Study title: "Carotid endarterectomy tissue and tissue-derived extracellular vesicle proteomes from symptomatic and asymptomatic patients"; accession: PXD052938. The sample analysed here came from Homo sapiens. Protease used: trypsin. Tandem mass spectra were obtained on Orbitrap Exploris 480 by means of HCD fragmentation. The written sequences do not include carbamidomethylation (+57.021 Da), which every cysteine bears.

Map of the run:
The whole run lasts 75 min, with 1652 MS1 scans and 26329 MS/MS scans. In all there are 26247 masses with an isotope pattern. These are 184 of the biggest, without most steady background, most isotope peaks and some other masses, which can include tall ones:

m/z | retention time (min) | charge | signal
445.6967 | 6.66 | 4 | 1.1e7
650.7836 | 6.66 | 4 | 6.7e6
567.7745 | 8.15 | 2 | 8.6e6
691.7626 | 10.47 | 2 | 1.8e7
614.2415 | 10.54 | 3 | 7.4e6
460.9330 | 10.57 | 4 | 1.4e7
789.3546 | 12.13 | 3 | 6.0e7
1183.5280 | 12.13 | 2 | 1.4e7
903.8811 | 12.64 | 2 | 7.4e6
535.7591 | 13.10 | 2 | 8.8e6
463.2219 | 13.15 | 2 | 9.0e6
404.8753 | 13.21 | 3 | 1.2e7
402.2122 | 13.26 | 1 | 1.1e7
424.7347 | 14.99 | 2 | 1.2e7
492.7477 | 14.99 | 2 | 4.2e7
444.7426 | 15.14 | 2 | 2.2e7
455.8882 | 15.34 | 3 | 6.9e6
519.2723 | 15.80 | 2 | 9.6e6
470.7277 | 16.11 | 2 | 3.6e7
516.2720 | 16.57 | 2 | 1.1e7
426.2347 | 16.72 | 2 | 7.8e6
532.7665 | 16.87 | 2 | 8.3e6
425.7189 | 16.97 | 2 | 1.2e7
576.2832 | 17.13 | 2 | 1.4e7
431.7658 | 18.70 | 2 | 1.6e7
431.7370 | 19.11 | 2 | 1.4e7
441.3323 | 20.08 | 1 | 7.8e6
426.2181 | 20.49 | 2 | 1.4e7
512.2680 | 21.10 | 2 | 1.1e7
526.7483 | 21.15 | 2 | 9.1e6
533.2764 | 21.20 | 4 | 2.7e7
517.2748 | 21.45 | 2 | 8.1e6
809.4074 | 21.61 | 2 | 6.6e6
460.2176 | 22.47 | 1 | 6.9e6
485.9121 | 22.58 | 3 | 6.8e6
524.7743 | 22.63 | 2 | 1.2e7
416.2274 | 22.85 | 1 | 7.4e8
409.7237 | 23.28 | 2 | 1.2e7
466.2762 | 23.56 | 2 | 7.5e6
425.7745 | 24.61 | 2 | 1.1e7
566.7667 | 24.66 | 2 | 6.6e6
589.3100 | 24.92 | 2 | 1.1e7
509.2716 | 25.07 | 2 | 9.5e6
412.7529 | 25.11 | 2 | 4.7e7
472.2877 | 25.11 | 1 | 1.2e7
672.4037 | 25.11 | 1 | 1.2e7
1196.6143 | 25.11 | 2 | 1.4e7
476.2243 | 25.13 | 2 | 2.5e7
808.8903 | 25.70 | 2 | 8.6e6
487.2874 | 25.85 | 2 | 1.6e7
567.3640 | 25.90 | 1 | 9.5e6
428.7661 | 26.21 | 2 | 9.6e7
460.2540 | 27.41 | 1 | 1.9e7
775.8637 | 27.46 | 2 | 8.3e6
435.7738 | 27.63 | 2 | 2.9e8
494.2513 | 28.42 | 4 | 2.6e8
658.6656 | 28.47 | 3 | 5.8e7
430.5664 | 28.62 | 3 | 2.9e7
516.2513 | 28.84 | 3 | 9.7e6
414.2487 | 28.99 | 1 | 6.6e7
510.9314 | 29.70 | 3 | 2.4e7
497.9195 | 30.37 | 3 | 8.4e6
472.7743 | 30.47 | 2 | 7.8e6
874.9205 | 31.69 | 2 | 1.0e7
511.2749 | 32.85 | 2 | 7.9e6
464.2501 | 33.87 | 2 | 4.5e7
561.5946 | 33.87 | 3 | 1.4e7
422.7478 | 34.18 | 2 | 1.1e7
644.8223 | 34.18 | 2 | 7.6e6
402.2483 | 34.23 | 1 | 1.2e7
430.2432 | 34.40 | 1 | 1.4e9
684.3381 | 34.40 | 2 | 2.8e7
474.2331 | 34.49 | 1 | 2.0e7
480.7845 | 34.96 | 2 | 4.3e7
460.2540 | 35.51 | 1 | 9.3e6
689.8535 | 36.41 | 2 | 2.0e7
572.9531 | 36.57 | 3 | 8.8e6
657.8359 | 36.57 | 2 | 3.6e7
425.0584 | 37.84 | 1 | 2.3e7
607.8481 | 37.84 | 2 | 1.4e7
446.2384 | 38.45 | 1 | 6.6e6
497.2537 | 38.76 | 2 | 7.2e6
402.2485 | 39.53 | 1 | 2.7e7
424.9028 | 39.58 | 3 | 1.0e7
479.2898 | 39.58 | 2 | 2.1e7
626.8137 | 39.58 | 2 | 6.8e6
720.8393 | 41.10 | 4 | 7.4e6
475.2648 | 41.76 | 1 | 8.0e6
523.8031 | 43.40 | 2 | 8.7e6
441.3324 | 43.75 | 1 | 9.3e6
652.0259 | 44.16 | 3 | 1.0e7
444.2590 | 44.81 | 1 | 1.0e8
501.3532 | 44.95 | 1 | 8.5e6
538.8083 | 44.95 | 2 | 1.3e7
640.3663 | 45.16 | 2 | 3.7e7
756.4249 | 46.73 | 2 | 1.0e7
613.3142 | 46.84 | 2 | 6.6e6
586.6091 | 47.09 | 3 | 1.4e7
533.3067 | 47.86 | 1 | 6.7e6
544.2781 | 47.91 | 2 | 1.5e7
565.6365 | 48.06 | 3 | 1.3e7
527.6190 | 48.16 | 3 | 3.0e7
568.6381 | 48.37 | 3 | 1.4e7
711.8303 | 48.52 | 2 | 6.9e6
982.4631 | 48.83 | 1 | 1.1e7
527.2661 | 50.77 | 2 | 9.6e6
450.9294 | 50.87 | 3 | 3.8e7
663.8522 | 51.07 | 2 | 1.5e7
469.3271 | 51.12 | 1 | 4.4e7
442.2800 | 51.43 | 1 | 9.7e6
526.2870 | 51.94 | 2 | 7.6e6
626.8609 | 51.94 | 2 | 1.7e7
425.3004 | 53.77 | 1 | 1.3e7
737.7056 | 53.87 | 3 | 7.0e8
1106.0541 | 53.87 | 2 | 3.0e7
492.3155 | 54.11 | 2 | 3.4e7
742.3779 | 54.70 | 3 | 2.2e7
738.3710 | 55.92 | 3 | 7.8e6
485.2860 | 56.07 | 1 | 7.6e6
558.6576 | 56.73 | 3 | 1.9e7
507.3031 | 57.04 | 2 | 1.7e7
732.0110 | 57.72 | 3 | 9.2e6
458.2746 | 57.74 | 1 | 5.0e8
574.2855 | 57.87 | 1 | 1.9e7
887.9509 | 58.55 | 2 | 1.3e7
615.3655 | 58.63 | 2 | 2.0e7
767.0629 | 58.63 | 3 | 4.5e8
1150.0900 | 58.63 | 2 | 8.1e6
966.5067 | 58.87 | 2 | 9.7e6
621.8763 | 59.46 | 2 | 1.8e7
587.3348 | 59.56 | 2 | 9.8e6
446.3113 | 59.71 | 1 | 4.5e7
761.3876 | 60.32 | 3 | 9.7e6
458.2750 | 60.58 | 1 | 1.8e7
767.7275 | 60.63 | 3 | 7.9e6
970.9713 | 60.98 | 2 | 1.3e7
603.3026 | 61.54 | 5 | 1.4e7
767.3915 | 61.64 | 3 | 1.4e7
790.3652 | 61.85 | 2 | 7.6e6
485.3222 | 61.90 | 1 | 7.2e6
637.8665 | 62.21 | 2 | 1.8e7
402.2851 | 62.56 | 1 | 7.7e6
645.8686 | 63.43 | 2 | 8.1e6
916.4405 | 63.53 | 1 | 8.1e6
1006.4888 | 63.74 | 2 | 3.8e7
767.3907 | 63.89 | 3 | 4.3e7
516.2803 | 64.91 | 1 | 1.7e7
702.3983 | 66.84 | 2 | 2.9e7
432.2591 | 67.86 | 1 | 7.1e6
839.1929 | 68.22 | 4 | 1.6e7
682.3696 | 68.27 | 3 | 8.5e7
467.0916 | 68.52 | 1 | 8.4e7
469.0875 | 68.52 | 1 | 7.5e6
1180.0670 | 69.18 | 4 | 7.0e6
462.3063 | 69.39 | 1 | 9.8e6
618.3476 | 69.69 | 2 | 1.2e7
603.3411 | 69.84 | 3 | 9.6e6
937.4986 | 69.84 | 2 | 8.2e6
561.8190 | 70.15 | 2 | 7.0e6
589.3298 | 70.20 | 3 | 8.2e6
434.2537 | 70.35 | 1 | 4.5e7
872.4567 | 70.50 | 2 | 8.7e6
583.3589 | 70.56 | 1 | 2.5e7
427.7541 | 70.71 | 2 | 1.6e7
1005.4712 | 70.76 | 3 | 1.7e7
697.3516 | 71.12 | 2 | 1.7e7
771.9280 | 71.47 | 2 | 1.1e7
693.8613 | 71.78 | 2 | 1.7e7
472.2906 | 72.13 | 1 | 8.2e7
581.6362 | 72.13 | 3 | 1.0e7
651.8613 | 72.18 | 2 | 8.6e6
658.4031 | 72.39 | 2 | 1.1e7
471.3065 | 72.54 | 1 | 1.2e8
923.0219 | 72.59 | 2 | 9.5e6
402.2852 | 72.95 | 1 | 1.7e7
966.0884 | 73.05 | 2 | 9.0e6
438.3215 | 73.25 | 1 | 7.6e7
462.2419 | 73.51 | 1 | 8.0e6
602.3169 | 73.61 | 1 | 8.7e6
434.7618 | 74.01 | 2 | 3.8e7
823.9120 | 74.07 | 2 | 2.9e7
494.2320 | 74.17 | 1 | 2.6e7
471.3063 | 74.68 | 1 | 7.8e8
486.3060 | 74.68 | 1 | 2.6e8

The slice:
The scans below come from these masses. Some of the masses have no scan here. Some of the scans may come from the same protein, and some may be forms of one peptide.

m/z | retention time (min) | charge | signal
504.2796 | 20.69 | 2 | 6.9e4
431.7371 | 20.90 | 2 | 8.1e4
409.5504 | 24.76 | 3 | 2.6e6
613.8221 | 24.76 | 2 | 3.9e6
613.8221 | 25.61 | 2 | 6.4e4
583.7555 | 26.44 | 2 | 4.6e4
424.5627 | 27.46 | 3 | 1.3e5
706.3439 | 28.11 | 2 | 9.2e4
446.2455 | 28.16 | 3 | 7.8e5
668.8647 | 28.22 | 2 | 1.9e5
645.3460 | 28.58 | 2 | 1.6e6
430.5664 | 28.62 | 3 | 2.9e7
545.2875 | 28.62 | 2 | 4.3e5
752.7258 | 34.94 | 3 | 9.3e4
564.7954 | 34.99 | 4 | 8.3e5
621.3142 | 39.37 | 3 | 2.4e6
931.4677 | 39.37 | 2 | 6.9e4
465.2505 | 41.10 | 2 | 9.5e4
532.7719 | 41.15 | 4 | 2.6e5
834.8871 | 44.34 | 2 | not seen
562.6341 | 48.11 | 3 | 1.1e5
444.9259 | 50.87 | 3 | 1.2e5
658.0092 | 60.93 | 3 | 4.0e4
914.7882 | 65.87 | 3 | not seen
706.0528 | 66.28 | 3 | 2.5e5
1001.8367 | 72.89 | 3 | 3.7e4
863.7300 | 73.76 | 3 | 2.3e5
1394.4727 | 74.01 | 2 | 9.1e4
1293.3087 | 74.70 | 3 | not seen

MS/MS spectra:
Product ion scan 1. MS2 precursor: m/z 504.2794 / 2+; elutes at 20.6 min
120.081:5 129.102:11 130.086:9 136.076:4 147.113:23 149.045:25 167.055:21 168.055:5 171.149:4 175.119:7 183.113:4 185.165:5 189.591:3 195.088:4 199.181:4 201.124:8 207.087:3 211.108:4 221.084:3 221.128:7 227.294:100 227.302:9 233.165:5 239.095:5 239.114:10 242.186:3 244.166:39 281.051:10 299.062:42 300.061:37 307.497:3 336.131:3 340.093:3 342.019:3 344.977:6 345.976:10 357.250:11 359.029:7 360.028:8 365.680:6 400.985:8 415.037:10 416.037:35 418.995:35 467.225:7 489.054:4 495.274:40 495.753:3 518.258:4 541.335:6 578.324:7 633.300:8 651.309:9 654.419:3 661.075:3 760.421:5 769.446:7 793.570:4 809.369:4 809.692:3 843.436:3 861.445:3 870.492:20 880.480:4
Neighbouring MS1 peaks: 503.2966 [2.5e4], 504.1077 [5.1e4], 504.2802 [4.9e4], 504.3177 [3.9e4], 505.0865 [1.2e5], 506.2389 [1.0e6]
Best candidate: HTDLPSPLK, probability 0.99
Assigned peaks: 147.11 [y1], 357.25 [y3], 541.34 [y5], 654.42 [y6], 769.45 [y7], 870.49 [y8], 239.11 [b2], 467.23 [b4], 651.31 [b6], 861.45 [b8], 129.10 [y1-H2O], 130.09 [y1-NH3], 242.19 [y2-H2O], 336.13 [b3-H2O], 633.30 [b6-H2O], 365.68 [b7-H2O++], 843.44 [b8-H2O], 495.27 [precursor-H2O++]

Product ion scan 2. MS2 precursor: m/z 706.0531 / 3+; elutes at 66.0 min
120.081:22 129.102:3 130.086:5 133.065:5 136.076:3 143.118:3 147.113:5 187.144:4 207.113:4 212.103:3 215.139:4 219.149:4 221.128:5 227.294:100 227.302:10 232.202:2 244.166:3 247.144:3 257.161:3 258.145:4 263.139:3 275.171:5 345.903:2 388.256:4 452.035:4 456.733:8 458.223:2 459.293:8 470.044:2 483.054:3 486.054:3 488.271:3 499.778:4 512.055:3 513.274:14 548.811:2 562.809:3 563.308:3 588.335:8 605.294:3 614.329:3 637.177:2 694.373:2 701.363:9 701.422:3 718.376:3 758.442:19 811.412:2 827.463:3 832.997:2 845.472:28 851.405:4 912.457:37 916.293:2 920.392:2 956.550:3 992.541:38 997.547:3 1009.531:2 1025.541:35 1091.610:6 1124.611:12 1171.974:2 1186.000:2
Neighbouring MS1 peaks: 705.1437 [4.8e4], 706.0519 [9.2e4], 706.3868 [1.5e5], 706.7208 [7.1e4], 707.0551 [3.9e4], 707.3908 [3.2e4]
Best candidate: TIVHYSPNLVFSGIEAIQK, probability 0.99
Assigned peaks: 147.11 [y1], 275.17 [y2], 388.26 [y3], 459.29 [y4], 588.34 [y5], 701.42 [y6], 758.44 [y7], 845.47 [y8], 992.54 [y9], 1091.61 [y10], 215.14 [b2], 614.33 [b5], 701.36 [b6], 912.46 [b8], 456.73 [b8++], 1025.54 [b9], 513.27 [b9++], 1124.61 [b10], 562.81 [b10++], 129.10 [y1-H2O], 130.09 [y1-NH3], 257.16 [y2-H2O], 258.15 [y2-NH3], 827.46 [y8-H2O], 187.14 [a2], 997.55 [a9], 212.10 [int. PN], 219.15 [int. VF-CO], 247.14 [int. VF], 120.08 [F immonium], 136.08 [Y immonium], 563.31 [b10++ isotope]

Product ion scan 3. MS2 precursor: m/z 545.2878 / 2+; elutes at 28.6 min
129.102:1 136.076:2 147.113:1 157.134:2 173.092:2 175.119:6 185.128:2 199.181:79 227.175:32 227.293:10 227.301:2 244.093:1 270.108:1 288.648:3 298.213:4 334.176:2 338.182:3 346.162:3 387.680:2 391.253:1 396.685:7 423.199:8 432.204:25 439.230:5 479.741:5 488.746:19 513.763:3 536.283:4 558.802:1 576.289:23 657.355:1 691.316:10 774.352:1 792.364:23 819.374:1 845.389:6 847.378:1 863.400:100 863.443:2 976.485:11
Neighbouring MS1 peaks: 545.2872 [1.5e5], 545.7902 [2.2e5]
Best candidate: IIATDHTYR, probability 0.99
Assigned peaks: 175.12 [y1], 338.18 [y2], 439.23 [y3], 576.29 [y4], 288.65 [y4++], 691.32 [y5], 346.16 [y5++], 792.36 [y6], 396.69 [y6++], 863.40 [y7], 432.20 [y7++], 976.49 [y8], 488.75 [y8++], 227.18 [b2], 298.21 [b3], 774.35 [y6-H2O], 387.68 [y6-H2O++], 845.39 [y7-H2O], 423.20 [y7-H2O++], 479.74 [y8-H2O++], 199.18 [a2], 536.28 [precursor-H2O++], 157.13 [int. IA-CO], 173.09 [int. AT], 185.13 [int. IA], 136.08 [Y immonium]

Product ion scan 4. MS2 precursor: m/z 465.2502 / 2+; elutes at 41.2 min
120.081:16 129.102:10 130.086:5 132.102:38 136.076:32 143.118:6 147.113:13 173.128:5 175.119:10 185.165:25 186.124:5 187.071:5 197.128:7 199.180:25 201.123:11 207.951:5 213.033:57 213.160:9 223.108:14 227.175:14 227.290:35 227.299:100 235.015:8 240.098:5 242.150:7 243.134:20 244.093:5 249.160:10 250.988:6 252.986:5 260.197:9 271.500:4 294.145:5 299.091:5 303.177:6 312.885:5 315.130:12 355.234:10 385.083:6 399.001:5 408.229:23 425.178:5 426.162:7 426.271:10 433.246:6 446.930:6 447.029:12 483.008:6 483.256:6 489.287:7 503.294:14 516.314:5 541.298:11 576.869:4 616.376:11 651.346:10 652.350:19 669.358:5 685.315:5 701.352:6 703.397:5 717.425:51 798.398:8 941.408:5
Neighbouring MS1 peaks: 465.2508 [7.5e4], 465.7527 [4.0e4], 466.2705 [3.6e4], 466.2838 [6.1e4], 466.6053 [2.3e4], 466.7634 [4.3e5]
Best candidate: ILQADQEL, probability 0.99
Assigned peaks: 132.10 [y1], 227.18 [b2], 355.23 [b3], 426.27 [b4], 541.30 [b5], 669.36 [b6], 798.40 [b7], 243.13 [y2-H2O], 685.32 [y6-H2O], 651.35 [b6-H2O], 199.18 [a2]

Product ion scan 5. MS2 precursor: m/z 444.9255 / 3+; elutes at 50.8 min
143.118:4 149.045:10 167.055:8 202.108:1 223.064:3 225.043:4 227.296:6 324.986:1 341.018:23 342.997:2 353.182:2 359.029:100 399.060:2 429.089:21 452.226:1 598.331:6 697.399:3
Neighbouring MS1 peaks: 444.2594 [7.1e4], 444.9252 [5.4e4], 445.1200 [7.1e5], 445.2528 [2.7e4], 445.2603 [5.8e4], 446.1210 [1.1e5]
Best candidate: GLE(-h2o)QLLVGGSHLK, probability 0.35
Assigned peaks: 598.33 [y6], 697.40 [y7], 143.12 [a2]

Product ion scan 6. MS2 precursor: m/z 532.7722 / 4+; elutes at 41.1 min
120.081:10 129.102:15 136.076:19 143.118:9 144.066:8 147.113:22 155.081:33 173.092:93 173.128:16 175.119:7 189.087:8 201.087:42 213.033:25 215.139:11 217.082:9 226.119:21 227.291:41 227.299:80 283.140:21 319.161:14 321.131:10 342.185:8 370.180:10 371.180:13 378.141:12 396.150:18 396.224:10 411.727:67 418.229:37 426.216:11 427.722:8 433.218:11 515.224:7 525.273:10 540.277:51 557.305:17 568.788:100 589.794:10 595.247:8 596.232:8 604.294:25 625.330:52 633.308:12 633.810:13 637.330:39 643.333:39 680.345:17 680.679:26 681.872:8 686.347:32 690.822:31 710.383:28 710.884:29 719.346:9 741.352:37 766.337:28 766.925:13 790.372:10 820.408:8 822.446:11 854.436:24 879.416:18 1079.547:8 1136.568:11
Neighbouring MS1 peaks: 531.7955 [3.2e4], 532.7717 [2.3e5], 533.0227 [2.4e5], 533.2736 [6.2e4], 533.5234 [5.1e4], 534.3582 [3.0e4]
Best candidate: AEEEHLGILGPQLHADVGDK, probability 0.99
Assigned peaks: 147.11 [y1], 319.16 [y3], 418.23 [y4], 604.29 [y6], 741.35 [y7], 371.18 [y7++], 854.44 [y8], 427.72 [y8++], 1079.55 [y10], 540.28 [y10++], 1136.57 [y11], 568.79 [y11++], 625.33 [y12++], 681.87 [y13++], 710.38 [y14++], 766.93 [y15++], 557.31 [y16+++], 643.33 [y18+++], 686.35 [y19+++], 201.09 [b2], 596.23 [b5], 766.34 [b7], 879.42 [b8], 129.10 [y1-H2O], 173.09 [a2], 155.08 [int. GP], 226.12 [int. PQ], 283.14 [int. GPQ], 378.14 [int. EEH-H2O], 396.15 [int. EEH], 396.22 [int. LGPQ], 710.88 [y14++ isotope]

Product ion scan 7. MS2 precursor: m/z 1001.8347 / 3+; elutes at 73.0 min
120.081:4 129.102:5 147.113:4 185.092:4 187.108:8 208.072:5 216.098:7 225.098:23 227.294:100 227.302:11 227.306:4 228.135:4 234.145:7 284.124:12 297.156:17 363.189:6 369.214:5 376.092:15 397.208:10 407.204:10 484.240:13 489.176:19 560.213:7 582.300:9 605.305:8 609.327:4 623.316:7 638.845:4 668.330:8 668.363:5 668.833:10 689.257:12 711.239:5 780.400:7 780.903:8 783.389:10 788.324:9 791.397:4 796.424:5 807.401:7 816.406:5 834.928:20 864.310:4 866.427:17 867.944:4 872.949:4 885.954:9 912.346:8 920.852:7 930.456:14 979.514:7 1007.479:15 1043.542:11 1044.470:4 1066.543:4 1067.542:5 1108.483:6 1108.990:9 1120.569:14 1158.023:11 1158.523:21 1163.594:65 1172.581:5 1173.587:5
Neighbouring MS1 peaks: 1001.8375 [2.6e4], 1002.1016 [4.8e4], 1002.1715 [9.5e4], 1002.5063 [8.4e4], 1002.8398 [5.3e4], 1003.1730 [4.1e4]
Best candidate: SHPLSTPASEINTPAQISELFDAISYSK, probability 0.99
Assigned peaks: 147.11 [y1], 234.15 [y2], 397.21 [y3], 484.24 [y4], 668.36 [y6], 783.39 [y7], 930.46 [y8], 1043.54 [y9], 1172.58 [y10], 834.93 [y15++], 225.10 [b2], 623.32 [b6], 791.40 [b8], 1007.48 [b10], 1120.57 [b11], 668.33 [b13++], 816.41 [b16++], 872.95 [b17++], 129.10 [y1-H2O], 605.31 [b6-H2O], 807.40 [b16-H2O++], 297.16 [int. PAQ], 120.08 [F immonium], 668.83 [b13++ isotope], 1173.59 [y10 isotope]

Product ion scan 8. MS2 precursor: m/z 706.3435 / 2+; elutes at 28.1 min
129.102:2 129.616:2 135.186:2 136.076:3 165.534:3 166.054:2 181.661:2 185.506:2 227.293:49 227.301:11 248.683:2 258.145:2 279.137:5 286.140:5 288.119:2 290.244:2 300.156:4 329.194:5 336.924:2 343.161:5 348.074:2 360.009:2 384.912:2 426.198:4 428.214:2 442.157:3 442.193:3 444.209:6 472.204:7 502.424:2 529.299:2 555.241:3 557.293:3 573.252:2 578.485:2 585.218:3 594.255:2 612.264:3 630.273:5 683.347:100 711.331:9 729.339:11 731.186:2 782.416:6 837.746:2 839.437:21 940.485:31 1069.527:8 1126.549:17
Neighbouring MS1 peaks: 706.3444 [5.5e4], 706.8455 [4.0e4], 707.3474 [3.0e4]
Best candidate: GDIGETGVPGAEGPR, probability 0.99
Assigned peaks: 329.19 [y3], 683.35 [y7], 782.42 [y8], 839.44 [y9], 940.49 [y10], 1069.53 [y11], 1126.55 [y12], 286.14 [b3], 343.16 [b4], 472.20 [b5], 573.25 [b6], 630.27 [b7], 729.34 [b8], 555.24 [b6-H2O], 612.26 [b7-H2O], 711.33 [b8-H2O], 258.15 [a3], 444.21 [a5], 288.12 [int. GET], 300.16 [int. IGE]

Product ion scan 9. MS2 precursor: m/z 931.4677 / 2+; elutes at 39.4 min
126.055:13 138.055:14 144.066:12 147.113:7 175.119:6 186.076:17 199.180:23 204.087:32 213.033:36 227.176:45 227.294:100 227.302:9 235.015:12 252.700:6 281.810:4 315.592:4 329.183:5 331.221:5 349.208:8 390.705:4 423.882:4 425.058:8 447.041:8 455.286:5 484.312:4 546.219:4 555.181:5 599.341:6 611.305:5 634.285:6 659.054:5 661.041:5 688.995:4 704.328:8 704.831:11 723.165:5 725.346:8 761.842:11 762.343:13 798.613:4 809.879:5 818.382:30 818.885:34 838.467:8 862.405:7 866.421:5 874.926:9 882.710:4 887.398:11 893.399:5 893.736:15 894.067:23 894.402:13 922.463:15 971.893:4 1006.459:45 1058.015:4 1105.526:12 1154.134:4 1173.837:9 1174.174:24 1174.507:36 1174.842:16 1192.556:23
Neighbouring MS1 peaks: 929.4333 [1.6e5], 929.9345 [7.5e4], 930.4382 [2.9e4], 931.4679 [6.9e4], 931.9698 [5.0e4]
Best candidate: ILLDGSASVGSHNFDTTK, probability 0.99
Assigned peaks: 147.11 [y1], 349.21 [y3], 611.31 [y5], 725.35 [y6], 862.41 [y7], 1006.46 [y9], 1105.53 [y10], 1192.56 [y11], 704.33 [y14++], 761.84 [y15++], 818.38 [y16++], 874.93 [y17++], 227.18 [b2], 455.29 [b4], 599.34 [b6], 838.47 [b9-H2O], 199.18 [a2], 922.46 [precursor-H2O++], 704.83 [y14++ isotope], 762.34 [y15++ isotope], 818.89 [y16++ isotope]

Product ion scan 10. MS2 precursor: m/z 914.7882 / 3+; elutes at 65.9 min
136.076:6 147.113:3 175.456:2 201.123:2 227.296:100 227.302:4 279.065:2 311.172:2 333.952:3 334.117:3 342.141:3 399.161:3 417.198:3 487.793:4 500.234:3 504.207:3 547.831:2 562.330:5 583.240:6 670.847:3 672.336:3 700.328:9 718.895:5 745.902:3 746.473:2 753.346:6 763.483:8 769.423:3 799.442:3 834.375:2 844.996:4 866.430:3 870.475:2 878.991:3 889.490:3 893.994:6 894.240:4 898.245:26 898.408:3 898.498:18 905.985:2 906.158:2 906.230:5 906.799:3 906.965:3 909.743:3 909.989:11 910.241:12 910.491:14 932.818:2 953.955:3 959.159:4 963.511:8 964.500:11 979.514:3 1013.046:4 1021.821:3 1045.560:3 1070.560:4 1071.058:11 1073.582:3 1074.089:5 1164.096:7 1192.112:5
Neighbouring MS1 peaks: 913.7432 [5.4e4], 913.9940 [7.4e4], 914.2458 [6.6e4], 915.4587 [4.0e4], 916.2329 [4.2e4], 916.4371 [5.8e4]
Best candidate: GSGSAGWDVIQM(ox)TPQEIAVNLRPGDK, probability 0.90
Assigned peaks: 147.11 [y1], 799.44 [y7], 718.90 [y13++], 769.42 [y14++], 906.97 [y16++], 963.51 [y17++], 1013.05 [y18++], 1070.56 [y19++], 1192.11 [y21++], 342.14 [b5-H2O], 399.16 [b6-H2O]

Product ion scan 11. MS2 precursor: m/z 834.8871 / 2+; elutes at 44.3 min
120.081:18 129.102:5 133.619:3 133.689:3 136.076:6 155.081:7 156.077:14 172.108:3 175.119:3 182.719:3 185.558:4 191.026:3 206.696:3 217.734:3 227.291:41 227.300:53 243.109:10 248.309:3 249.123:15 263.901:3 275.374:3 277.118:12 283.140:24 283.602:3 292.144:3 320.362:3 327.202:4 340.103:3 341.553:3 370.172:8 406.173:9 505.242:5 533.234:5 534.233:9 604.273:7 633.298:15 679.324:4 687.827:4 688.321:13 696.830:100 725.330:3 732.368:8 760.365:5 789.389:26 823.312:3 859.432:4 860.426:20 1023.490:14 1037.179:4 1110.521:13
Best candidate: FEPGQSYAGVVQYSH, probability 0.99
Assigned peaks: 156.08 [y1], 243.11 [y2], 406.17 [y3], 534.23 [y4], 633.30 [y5], 732.37 [y6], 789.39 [y7], 860.43 [y8], 1023.49 [y9], 1110.52 [y10], 696.83 [y13++], 277.12 [b2], 687.83 [y13-H2O++], 688.32 [y13-NH3++], 249.12 [a2], 155.08 [int. PG], 283.14 [int. PGQ], 327.20 [int. VVQ], 370.17 [int. PGQS], 533.23 [int. PGQSY], 604.27 [int. PGQSYA], 120.08 [F immonium], 136.08 [Y immonium]

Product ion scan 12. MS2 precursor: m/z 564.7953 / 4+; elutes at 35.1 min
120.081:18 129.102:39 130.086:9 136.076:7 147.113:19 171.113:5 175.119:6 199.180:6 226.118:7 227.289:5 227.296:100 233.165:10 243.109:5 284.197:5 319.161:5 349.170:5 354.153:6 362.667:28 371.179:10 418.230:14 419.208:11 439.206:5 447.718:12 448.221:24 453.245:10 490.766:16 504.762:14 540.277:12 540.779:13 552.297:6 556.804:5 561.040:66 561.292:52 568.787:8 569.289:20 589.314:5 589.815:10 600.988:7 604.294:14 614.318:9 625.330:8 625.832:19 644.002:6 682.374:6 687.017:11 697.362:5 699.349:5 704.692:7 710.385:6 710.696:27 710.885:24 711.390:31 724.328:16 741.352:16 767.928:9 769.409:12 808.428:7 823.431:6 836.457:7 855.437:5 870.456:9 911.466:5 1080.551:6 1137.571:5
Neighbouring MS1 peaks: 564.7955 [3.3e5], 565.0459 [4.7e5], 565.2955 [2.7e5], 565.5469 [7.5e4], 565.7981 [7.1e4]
Compared with scan 6, this peptide measures about 128.09 Da heavier. Shared peaks include that scan's y4, y6, y7, y7++, y10++, y11++, y12++ and y14++. Moved by the same mass: that scan's b5 to 724.33 (b6 here).
Best candidate: KAEEEHLGILGPQLHADVGDK, probability 0.99
Assigned peaks: 147.11 [y1], 319.16 [y3], 418.23 [y4], 604.29 [y6], 741.35 [y7], 371.18 [y7++], 540.28 [y10++], 568.79 [y11++], 625.33 [y12++], 710.39 [y14++], 724.33 [b6], 362.67 [b6++], 419.21 [b7++], 447.72 [b8++], 589.31 [b11++], 129.10 [y1-H2O], 130.09 [y1-NH3], 354.15 [b6-NH3++], 439.21 [b8-NH3++], 911.47 [b17-NH3++], 284.20 [int. LGI], 540.78 [y10++ isotope]

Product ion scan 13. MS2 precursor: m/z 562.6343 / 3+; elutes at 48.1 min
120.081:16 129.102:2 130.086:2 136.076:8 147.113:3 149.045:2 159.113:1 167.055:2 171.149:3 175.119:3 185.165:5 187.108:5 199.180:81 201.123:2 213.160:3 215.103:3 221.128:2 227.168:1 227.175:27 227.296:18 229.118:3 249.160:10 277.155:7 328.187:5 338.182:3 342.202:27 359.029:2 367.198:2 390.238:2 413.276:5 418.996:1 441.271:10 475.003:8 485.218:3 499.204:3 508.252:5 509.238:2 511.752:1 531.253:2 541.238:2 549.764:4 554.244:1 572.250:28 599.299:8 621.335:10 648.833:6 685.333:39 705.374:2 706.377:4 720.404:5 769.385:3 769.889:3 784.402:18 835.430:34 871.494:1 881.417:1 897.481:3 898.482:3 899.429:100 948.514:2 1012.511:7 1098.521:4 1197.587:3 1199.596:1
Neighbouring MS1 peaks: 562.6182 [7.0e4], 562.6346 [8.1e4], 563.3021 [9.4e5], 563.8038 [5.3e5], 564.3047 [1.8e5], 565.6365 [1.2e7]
Best candidate: YLIVVT(-h2o)DGHPLEGYK, probability 0.35; alternatively YLIVVTD(-h2o)GHPLEGYK, probability 0.05
The fragments leave the site open.
Assigned peaks for the first candidate: 147.11 [y1], 367.20 [y3], 706.38 [y6], 1098.52 [y10], 549.76 [y10++], 1197.59 [y11], 599.30 [y11++], 648.83 [y12++], 705.37 [y13++], 277.16 [b2], 390.24 [b3], 129.10 [y1-H2O], 130.09 [y1-NH3], 249.16 [a2], 136.08 [Y immonium]

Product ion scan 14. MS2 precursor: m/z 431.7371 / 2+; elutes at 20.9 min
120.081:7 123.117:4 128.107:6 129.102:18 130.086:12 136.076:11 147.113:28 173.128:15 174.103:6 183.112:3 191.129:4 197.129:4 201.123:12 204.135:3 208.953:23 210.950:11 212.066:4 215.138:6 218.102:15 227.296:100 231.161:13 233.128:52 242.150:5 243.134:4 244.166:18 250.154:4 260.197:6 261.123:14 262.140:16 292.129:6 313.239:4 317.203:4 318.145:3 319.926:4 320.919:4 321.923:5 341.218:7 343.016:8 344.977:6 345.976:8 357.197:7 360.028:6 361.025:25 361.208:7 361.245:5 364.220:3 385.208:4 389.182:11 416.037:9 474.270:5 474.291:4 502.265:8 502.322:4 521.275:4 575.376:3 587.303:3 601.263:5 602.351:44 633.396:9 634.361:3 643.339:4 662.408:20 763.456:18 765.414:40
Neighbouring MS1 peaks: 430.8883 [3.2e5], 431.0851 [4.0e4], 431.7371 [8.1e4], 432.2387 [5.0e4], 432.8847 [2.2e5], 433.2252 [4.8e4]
Best candidate: PYGALVDK, probability 0.99
Assigned peaks: 147.11 [y1], 262.14 [y2], 361.21 [y3], 474.29 [y4], 602.35 [y6], 765.41 [y7], 261.12 [b2], 318.15 [b3], 389.18 [b4], 502.27 [b5], 129.10 [y1-H2O], 130.09 [y1-NH3], 233.13 [a2], 474.27 [a5], 242.15 [int. GAL], 292.13 [int. YGA], 341.22 [int. GALV], 136.08 [Y immonium]

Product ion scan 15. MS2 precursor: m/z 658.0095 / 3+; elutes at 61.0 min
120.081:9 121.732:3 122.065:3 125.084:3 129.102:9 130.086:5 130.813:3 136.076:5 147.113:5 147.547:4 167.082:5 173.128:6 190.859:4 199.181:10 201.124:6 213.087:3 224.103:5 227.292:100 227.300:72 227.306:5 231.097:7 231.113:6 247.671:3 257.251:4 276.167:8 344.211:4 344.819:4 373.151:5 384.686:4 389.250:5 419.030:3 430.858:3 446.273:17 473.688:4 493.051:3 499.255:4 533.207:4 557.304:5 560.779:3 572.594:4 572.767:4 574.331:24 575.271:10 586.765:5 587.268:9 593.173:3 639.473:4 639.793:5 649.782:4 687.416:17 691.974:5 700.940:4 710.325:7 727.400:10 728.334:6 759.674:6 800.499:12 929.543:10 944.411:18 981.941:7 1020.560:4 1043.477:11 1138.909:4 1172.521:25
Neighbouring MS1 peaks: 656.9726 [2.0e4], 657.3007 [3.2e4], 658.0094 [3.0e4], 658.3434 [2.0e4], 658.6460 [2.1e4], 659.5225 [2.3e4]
Best candidate: AGALHYSDEVEIIQGLTR, probability 0.90
Assigned peaks: 276.17 [y2], 389.25 [y3], 446.27 [y4], 574.33 [y5], 687.42 [y6], 344.21 [y6++], 800.50 [y7], 929.54 [y8], 944.41 [b9], 1043.48 [b10], 1172.52 [b11], 586.77 [b11++], 557.30 [y5-NH3], 136.08 [Y immonium]

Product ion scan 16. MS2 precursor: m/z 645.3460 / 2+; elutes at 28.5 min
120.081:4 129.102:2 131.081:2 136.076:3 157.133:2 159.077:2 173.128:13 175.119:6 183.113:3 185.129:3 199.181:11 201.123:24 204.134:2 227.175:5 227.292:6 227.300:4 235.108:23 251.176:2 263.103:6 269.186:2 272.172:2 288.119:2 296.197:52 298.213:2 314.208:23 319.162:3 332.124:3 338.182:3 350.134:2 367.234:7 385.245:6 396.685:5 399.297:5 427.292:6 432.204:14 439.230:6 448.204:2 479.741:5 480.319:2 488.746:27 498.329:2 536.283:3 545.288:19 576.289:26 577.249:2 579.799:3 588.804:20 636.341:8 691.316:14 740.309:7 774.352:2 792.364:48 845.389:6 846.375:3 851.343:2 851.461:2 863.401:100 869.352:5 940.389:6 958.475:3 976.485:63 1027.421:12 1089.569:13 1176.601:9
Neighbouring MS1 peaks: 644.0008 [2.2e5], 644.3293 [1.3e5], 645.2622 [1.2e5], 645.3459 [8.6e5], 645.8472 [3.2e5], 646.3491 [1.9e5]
Relative to scan 3, the neutral mass is about 200.12 Da heavier. Shared peaks include scan 3's y4, y5, y6, y6++, y7, y7++, y8 and y8++. Shifted by that mass: that scan's b2 to 427.29 (b4 here), b3 to 498.33 (b5 here).
Best candidate: LSIIATDHTYR, probability 0.99
Assigned peaks: 175.12 [y1], 338.18 [y2], 439.23 [y3], 576.29 [y4], 691.32 [y5], 792.36 [y6], 396.69 [y6++], 863.40 [y7], 432.20 [y7++], 976.49 [y8], 488.75 [y8++], 1089.57 [y9], 545.29 [y9++], 1176.60 [y10], 588.80 [y10++], 201.12 [b2], 314.21 [b3], 427.29 [b4], 498.33 [b5], 851.46 [b8], 774.35 [y6-H2O], 845.39 [y7-H2O], 846.38 [y7-NH3], 958.48 [y8-H2O], 479.74 [y8-H2O++], 536.28 [y9-H2O++], 579.80 [y10-H2O++], 183.11 [b2-H2O], 296.20 [b3-H2O], 480.32 [b5-H2O], 173.13 [a2], 399.30 [a4], 636.34 [precursor-H2O++], 157.13 [int. IA-CO], 185.13 [int. IA], 199.18 [int. II-CO], 227.18 [int. II], 288.12 [int. ATD], 298.21 [int. IIA], 385.25 [int. SIIA], 136.08 [Y immonium]
Probable second peptide in the scan: DFSAEYEEDGK, charge 2, m/z 645.26; its peaks: 204.13 [y2], 263.10 [b2], 319.16 [y3], 350.13 [b3], 448.20 [y4], 577.25 [y5], 740.31 [y6], 869.35 [y7], 940.39 [y8], 1027.42 [y9]

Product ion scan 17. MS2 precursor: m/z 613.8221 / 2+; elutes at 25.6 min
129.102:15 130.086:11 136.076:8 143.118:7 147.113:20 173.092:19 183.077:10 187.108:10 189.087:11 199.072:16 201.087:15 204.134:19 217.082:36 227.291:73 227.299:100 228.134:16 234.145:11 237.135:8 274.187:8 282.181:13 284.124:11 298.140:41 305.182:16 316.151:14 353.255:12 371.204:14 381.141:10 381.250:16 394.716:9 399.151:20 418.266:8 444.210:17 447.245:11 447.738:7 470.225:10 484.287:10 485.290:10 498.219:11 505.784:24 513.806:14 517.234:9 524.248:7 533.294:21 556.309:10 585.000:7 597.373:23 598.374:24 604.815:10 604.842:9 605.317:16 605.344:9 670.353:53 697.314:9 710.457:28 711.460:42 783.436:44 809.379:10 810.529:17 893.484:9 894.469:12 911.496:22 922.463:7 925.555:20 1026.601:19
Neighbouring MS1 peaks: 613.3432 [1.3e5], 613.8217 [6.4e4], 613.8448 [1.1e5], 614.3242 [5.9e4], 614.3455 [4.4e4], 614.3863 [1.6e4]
Best candidate: DTVQIHDITGK, probability 0.99
Assigned peaks: 147.11 [y1], 204.13 [y2], 305.18 [y3], 418.27 [y4], 533.29 [y5], 670.35 [y6], 783.44 [y7], 911.50 [y8], 505.78 [y9++], 556.31 [y10++], 217.08 [b2], 316.15 [b3], 444.21 [b4], 809.38 [b7], 922.46 [b8], 129.10 [y1-H2O], 130.09 [y1-NH3], 187.11 [y2-NH3], 893.48 [y8-H2O], 894.47 [y8-NH3], 447.25 [y8-H2O++], 447.74 [y8-NH3++], 199.07 [b2-H2O], 298.14 [b3-H2O], 189.09 [a2], 604.82 [precursor-H2O++], 228.13 [int. VQ]
Probable second peptide in the scan: EATDVIIIHSK, charge 2, m/z 613.34; its peaks: 201.09 [b2], 234.15 [y2], 371.20 [y3], 484.29 [y4], 597.37 [y5], 710.46 [y6]

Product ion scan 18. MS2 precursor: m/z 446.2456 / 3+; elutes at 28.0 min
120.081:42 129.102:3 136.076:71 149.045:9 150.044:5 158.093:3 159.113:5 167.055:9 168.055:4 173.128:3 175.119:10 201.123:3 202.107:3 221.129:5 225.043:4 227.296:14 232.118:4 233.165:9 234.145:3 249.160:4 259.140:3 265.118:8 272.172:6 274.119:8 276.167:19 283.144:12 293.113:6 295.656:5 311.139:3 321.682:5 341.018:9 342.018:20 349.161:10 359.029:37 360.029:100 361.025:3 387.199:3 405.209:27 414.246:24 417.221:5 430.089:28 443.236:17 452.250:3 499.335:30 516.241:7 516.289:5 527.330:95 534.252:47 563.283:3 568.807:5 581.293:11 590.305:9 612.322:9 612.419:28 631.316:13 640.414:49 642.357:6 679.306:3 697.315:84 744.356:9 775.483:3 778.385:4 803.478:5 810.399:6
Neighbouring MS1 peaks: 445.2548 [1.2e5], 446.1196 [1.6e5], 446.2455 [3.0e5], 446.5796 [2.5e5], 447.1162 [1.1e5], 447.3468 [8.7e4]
Best candidate: RISGLIYEETR, probability 0.99
Assigned peaks: 175.12 [y1], 276.17 [y2], 405.21 [y3], 534.25 [y4], 697.32 [y5], 349.16 [y5++], 810.40 [y6], 414.25 [b4], 527.33 [b5], 640.41 [b6], 803.48 [b7], 158.09 [y1-NH3], 259.14 [y2-NH3], 387.20 [y3-H2O], 516.24 [y4-H2O], 679.31 [y5-H2O], 499.34 [a5], 612.42 [a6], 775.48 [a7], 173.13 [int. IS-CO], 201.12 [int. IS], 265.12 [int. YE-CO], 293.11 [int. YE], 136.08 [Y immonium]

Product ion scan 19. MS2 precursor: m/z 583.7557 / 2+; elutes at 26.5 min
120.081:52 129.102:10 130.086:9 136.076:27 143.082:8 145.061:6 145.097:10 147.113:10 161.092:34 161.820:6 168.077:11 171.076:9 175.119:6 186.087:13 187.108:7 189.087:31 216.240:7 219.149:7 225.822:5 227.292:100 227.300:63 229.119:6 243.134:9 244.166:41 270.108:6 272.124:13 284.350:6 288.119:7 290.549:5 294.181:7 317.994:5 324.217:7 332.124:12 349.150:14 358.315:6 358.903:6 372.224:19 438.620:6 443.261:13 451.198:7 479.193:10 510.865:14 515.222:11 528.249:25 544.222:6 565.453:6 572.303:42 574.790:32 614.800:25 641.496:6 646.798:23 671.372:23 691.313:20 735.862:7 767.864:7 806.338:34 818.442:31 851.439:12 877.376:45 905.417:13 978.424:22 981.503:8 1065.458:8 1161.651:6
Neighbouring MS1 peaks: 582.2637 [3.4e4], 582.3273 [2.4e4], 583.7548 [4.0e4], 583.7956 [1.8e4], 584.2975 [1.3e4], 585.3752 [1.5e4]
Best candidate: TSTADYAM(diox)FK, probability 0.90
Assigned peaks: 147.11 [y1], 294.18 [y2], 528.25 [y4], 691.31 [y5], 806.34 [y6], 877.38 [y7], 978.42 [y8], 1065.46 [y9], 189.09 [b2], 129.10 [y1-H2O], 130.09 [y1-NH3], 171.08 [b2-H2O], 272.12 [b3-H2O], 161.09 [a2], 270.11 [int. TAD-H2O], 288.12 [int. TAD], 120.08 [F immonium], 136.08 [Y immonium]

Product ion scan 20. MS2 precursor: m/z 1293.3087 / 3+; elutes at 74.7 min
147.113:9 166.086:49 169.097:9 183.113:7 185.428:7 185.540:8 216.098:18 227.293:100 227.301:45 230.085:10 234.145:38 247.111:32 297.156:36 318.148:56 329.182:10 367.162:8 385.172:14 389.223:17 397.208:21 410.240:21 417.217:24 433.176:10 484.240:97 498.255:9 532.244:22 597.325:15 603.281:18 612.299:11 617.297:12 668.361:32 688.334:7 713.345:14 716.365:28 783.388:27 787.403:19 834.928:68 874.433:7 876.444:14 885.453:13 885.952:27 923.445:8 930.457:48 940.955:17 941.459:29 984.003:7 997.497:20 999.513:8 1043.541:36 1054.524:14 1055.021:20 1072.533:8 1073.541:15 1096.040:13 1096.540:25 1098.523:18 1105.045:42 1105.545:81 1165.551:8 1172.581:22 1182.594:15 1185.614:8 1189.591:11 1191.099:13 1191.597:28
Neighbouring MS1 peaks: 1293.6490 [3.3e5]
Best candidate: VM(ox)AVDALASSHPLSTPASEINTPAQISELFDAISYSK picked at isotope +1, probability 0.75; alternatively VM(ox)AVDALASSHPLSTPASEIN(deam)TPAQISELFDAISYSK, probability 0.10
The extra dalton could be deamidation or an isotope peak.
Assigned peaks for the first candidate: 147.11 [y1], 234.15 [y2], 397.21 [y3], 484.24 [y4], 597.33 [y5], 668.36 [y6], 783.39 [y7], 930.46 [y8], 1043.54 [y9], 1172.58 [y10], 834.93 [y15++], 885.45 [y16++], 1191.10 [y22++], 247.11 [b2], 318.15 [b3], 417.22 [b4], 532.24 [b5], 603.28 [b6], 716.37 [b7], 787.40 [b8], 874.43 [b9], 1098.52 [b11], 940.96 [b19++], 997.50 [b20++], 1054.52 [b21++], 1105.05 [b22++], 1055.02 [y19-NH3++], 1182.59 [y22-NH3++], 183.11 [b2-CH4SO], 1096.04 [b22-H2O++], 1096.54 [b22-NH3++], 389.22 [a4], 169.10 [int. PA], 216.10 [int. NT], 297.16 [int. PAQ], 329.18 [int. INT], 385.17 [int. PASE], 410.24 [int. PAQI], 433.18 [int. M(ox)AVD], 498.26 [int. PASEI], 612.30 [int. PASEIN], 885.95 [y16++ isotope], 941.46 [b19++ isotope], 1105.55 [b22++ isotope], 1191.60 [y22++ isotope]

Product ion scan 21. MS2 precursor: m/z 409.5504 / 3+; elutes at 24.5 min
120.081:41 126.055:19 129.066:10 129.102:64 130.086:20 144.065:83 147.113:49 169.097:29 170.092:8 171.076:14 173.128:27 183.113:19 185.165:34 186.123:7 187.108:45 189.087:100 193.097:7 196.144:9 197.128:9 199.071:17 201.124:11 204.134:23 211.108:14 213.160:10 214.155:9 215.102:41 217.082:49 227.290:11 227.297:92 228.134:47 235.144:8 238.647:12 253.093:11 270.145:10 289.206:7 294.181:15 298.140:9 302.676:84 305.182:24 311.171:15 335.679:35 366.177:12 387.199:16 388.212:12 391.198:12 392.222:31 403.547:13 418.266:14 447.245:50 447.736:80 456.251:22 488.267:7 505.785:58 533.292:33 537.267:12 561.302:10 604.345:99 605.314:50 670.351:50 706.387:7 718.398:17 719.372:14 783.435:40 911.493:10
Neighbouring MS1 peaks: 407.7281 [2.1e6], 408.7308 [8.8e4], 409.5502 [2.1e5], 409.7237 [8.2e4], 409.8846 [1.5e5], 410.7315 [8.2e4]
The same neutral mass as scan 17, at another charge. Recurring here: that scan's y2, y3, y4, y5, y6, y7, y8 and y9++.
Best candidate: DTVQIHDITGK, probability 0.99
Assigned peaks: 147.11 [y1], 204.13 [y2], 305.18 [y3], 418.27 [y4], 533.29 [y5], 670.35 [y6], 335.68 [y6++], 783.44 [y7], 392.22 [y7++], 911.49 [y8], 456.25 [y8++], 505.79 [y9++], 217.08 [b2], 129.10 [y1-H2O], 130.09 [y1-NH3], 186.12 [y2-H2O], 187.11 [y2-NH3], 201.12 [y4-NH3++], 447.25 [y8-H2O++], 447.74 [y8-NH3++], 199.07 [b2-H2O], 298.14 [b3-H2O], 189.09 [a2], 403.55 [precursor-H2O+++], 228.13 [int. VQ], 253.09 [int. HD], 366.18 [int. IHD]

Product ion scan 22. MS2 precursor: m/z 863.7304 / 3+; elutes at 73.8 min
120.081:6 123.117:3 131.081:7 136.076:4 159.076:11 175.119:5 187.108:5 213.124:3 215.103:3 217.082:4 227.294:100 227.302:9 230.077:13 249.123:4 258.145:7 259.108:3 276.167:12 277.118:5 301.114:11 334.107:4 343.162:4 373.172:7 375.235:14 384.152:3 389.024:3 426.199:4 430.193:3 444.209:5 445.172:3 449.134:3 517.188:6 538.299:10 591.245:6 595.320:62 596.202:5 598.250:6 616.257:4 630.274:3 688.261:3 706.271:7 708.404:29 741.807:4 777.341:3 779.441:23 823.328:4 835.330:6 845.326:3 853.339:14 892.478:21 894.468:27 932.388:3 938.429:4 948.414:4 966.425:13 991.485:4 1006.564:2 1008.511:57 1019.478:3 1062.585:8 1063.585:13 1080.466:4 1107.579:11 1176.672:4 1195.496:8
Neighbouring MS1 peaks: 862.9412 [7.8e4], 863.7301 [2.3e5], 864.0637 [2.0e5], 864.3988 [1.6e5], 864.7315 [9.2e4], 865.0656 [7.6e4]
Best candidate: SAVDAM(ox)DFINDATDVNDALGYVTR, probability 0.99
Assigned peaks: 175.12 [y1], 276.17 [y2], 375.24 [y3], 538.30 [y4], 595.32 [y5], 708.40 [y6], 779.44 [y7], 894.47 [y8], 1008.51 [y9], 1107.58 [y10], 159.08 [b2], 258.15 [b3], 373.17 [b4], 444.21 [b5], 591.25 [b6], 706.27 [b7], 853.34 [b8], 966.43 [b9], 1080.47 [b10], 1195.50 [b11], 991.49 [y9-NH3], 426.20 [b5-H2O], 688.26 [b7-H2O], 835.33 [b8-H2O], 948.41 [b9-H2O], 131.08 [a2], 938.43 [a9], 187.11 [int. VD-CO], 215.10 [int. VD], 217.08 [int. TD], 230.08 [int. ND], 301.11 [int. NDA], 334.11 [int. DAM(ox)], 343.16 [int. IND], 430.19 [int. TDVN], 449.13 [int. DAM(ox)D], 120.08 [F immonium], 136.08 [Y immonium]

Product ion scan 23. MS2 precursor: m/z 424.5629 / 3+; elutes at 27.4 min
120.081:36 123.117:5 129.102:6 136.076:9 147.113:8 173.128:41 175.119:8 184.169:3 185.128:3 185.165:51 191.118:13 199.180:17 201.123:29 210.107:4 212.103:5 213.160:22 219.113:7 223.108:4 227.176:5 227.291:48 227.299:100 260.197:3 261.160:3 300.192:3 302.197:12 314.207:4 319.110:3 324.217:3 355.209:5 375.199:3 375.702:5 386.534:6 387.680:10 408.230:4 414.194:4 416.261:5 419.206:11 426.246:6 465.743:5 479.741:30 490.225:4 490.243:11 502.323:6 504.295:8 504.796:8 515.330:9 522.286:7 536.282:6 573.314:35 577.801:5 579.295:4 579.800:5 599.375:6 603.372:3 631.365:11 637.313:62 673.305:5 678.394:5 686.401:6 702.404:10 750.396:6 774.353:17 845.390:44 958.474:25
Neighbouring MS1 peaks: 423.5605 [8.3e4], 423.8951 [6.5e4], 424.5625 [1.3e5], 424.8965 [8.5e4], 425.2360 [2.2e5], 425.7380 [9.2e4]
Best candidate: LSIIATD(-h2o)HTYR, probability 0.45; alternatively LSIIATDHT(-h2o)YR, probability 0.40
The fragments leave the site open.
Assigned peaks for the first candidate: 175.12 [y1], 673.31 [y5], 774.35 [y6], 387.68 [y6++], 845.39 [y7], 958.47 [y8], 479.74 [y8++], 536.28 [y9++], 579.80 [y10++], 201.12 [b2], 314.21 [b3], 599.38 [b6], 414.19 [y7-H2O++], 173.13 [a2], 136.08 [Y immonium]

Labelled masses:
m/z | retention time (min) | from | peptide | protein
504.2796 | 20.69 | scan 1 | HTDLPSPLK | IGHM (or a close relative)
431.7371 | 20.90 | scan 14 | PYGALVDK | COL6A1
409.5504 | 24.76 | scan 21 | DTVQIHDITGK | FGG
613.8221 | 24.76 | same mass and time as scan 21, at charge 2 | DTVQIHDITGK | FGG
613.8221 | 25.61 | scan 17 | DTVQIHDITGK | FGG
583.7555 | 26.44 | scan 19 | TSTADYAM(diox)FK | FGG
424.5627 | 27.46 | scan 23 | LSIIATD(-h2o)HTYR (site uncertain) | COL6A1
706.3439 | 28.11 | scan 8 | GDIGETGVPGAEGPR | ADIPOQ
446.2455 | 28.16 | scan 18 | RISGLIYEETR | H4C1
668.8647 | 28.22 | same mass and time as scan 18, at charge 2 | RISGLIYEETR | H4C1
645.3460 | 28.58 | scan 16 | LSIIATDHTYR | COL6A1
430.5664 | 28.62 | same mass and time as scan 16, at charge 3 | LSIIATDHTYR | COL6A1
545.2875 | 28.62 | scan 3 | IIATDHTYR | COL6A1
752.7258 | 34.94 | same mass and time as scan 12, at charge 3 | KAEEEHLGILGPQLHADVGDK | CP
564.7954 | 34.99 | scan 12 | KAEEEHLGILGPQLHADVGDK | CP
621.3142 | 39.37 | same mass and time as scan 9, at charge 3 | ILLDGSASVGSHNFDTTK | COL6A1
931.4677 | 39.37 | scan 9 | ILLDGSASVGSHNFDTTK | COL6A1
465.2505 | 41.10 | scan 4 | ILQADQEL | APOL1
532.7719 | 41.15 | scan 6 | AEEEHLGILGPQLHADVGDK | CP
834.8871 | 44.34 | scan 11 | FEPGQSYAGVVQYSH | COL6A1
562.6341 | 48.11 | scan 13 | YLIVVT(-h2o)DGHPLEGYK (only a guess) | COL6A1, if the peptide is right
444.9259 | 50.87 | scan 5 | GLE(-h2o)QLLVGGSHLK (only a guess) | COL6A1, if the peptide is right
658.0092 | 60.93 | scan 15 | AGALHYSDEVEIIQGLTR | COL6A1
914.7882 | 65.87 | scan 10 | GSGSAGWDVIQM(ox)TPQEIAVNLRPGDK | ITGB5
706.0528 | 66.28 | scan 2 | TIVHYSPNLVFSGIEAIQK | ITGA1
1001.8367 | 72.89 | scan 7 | SHPLSTPASEINTPAQISELFDAISYSK | ANPEP
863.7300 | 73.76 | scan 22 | SAVDAM(ox)DFINDATDVNDALGYVTR | COL6A1
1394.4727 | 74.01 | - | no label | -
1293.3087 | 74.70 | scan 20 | VM(ox)AVDALASSHPLSTPASEINTPAQISELFDAISYSK picked at isotope +1 (uncertain) | ANPEP

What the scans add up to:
- Scans 3, 9, 11, 14, 15, 16, 22 and 23: 7 peptides of Collagen alpha-1(VI) chain (COL6A1, P12109). These scans cover residues 54-61, 88-105, 200-210, 653-667, 832-849 and 902-925 of its 1028 residues. Scans 5 and 13 may belong here too.
- Scans 6 and 12: 2 peptides of Ceruloplasmin (CP, P00450). These scans cover residues 799-819 of its 1065 residues.
- Scans 7 and 20: 2 peptides of Aminopeptidase N (ANPEP, P15144). These scans cover residues 443-479 of its 967 residues.
- Scans 17, 19 and 21: 2 peptides of Fibrinogen gamma chain (FGG, P02679). These scans cover residues 167-177 and 283-292 of its 453 residues.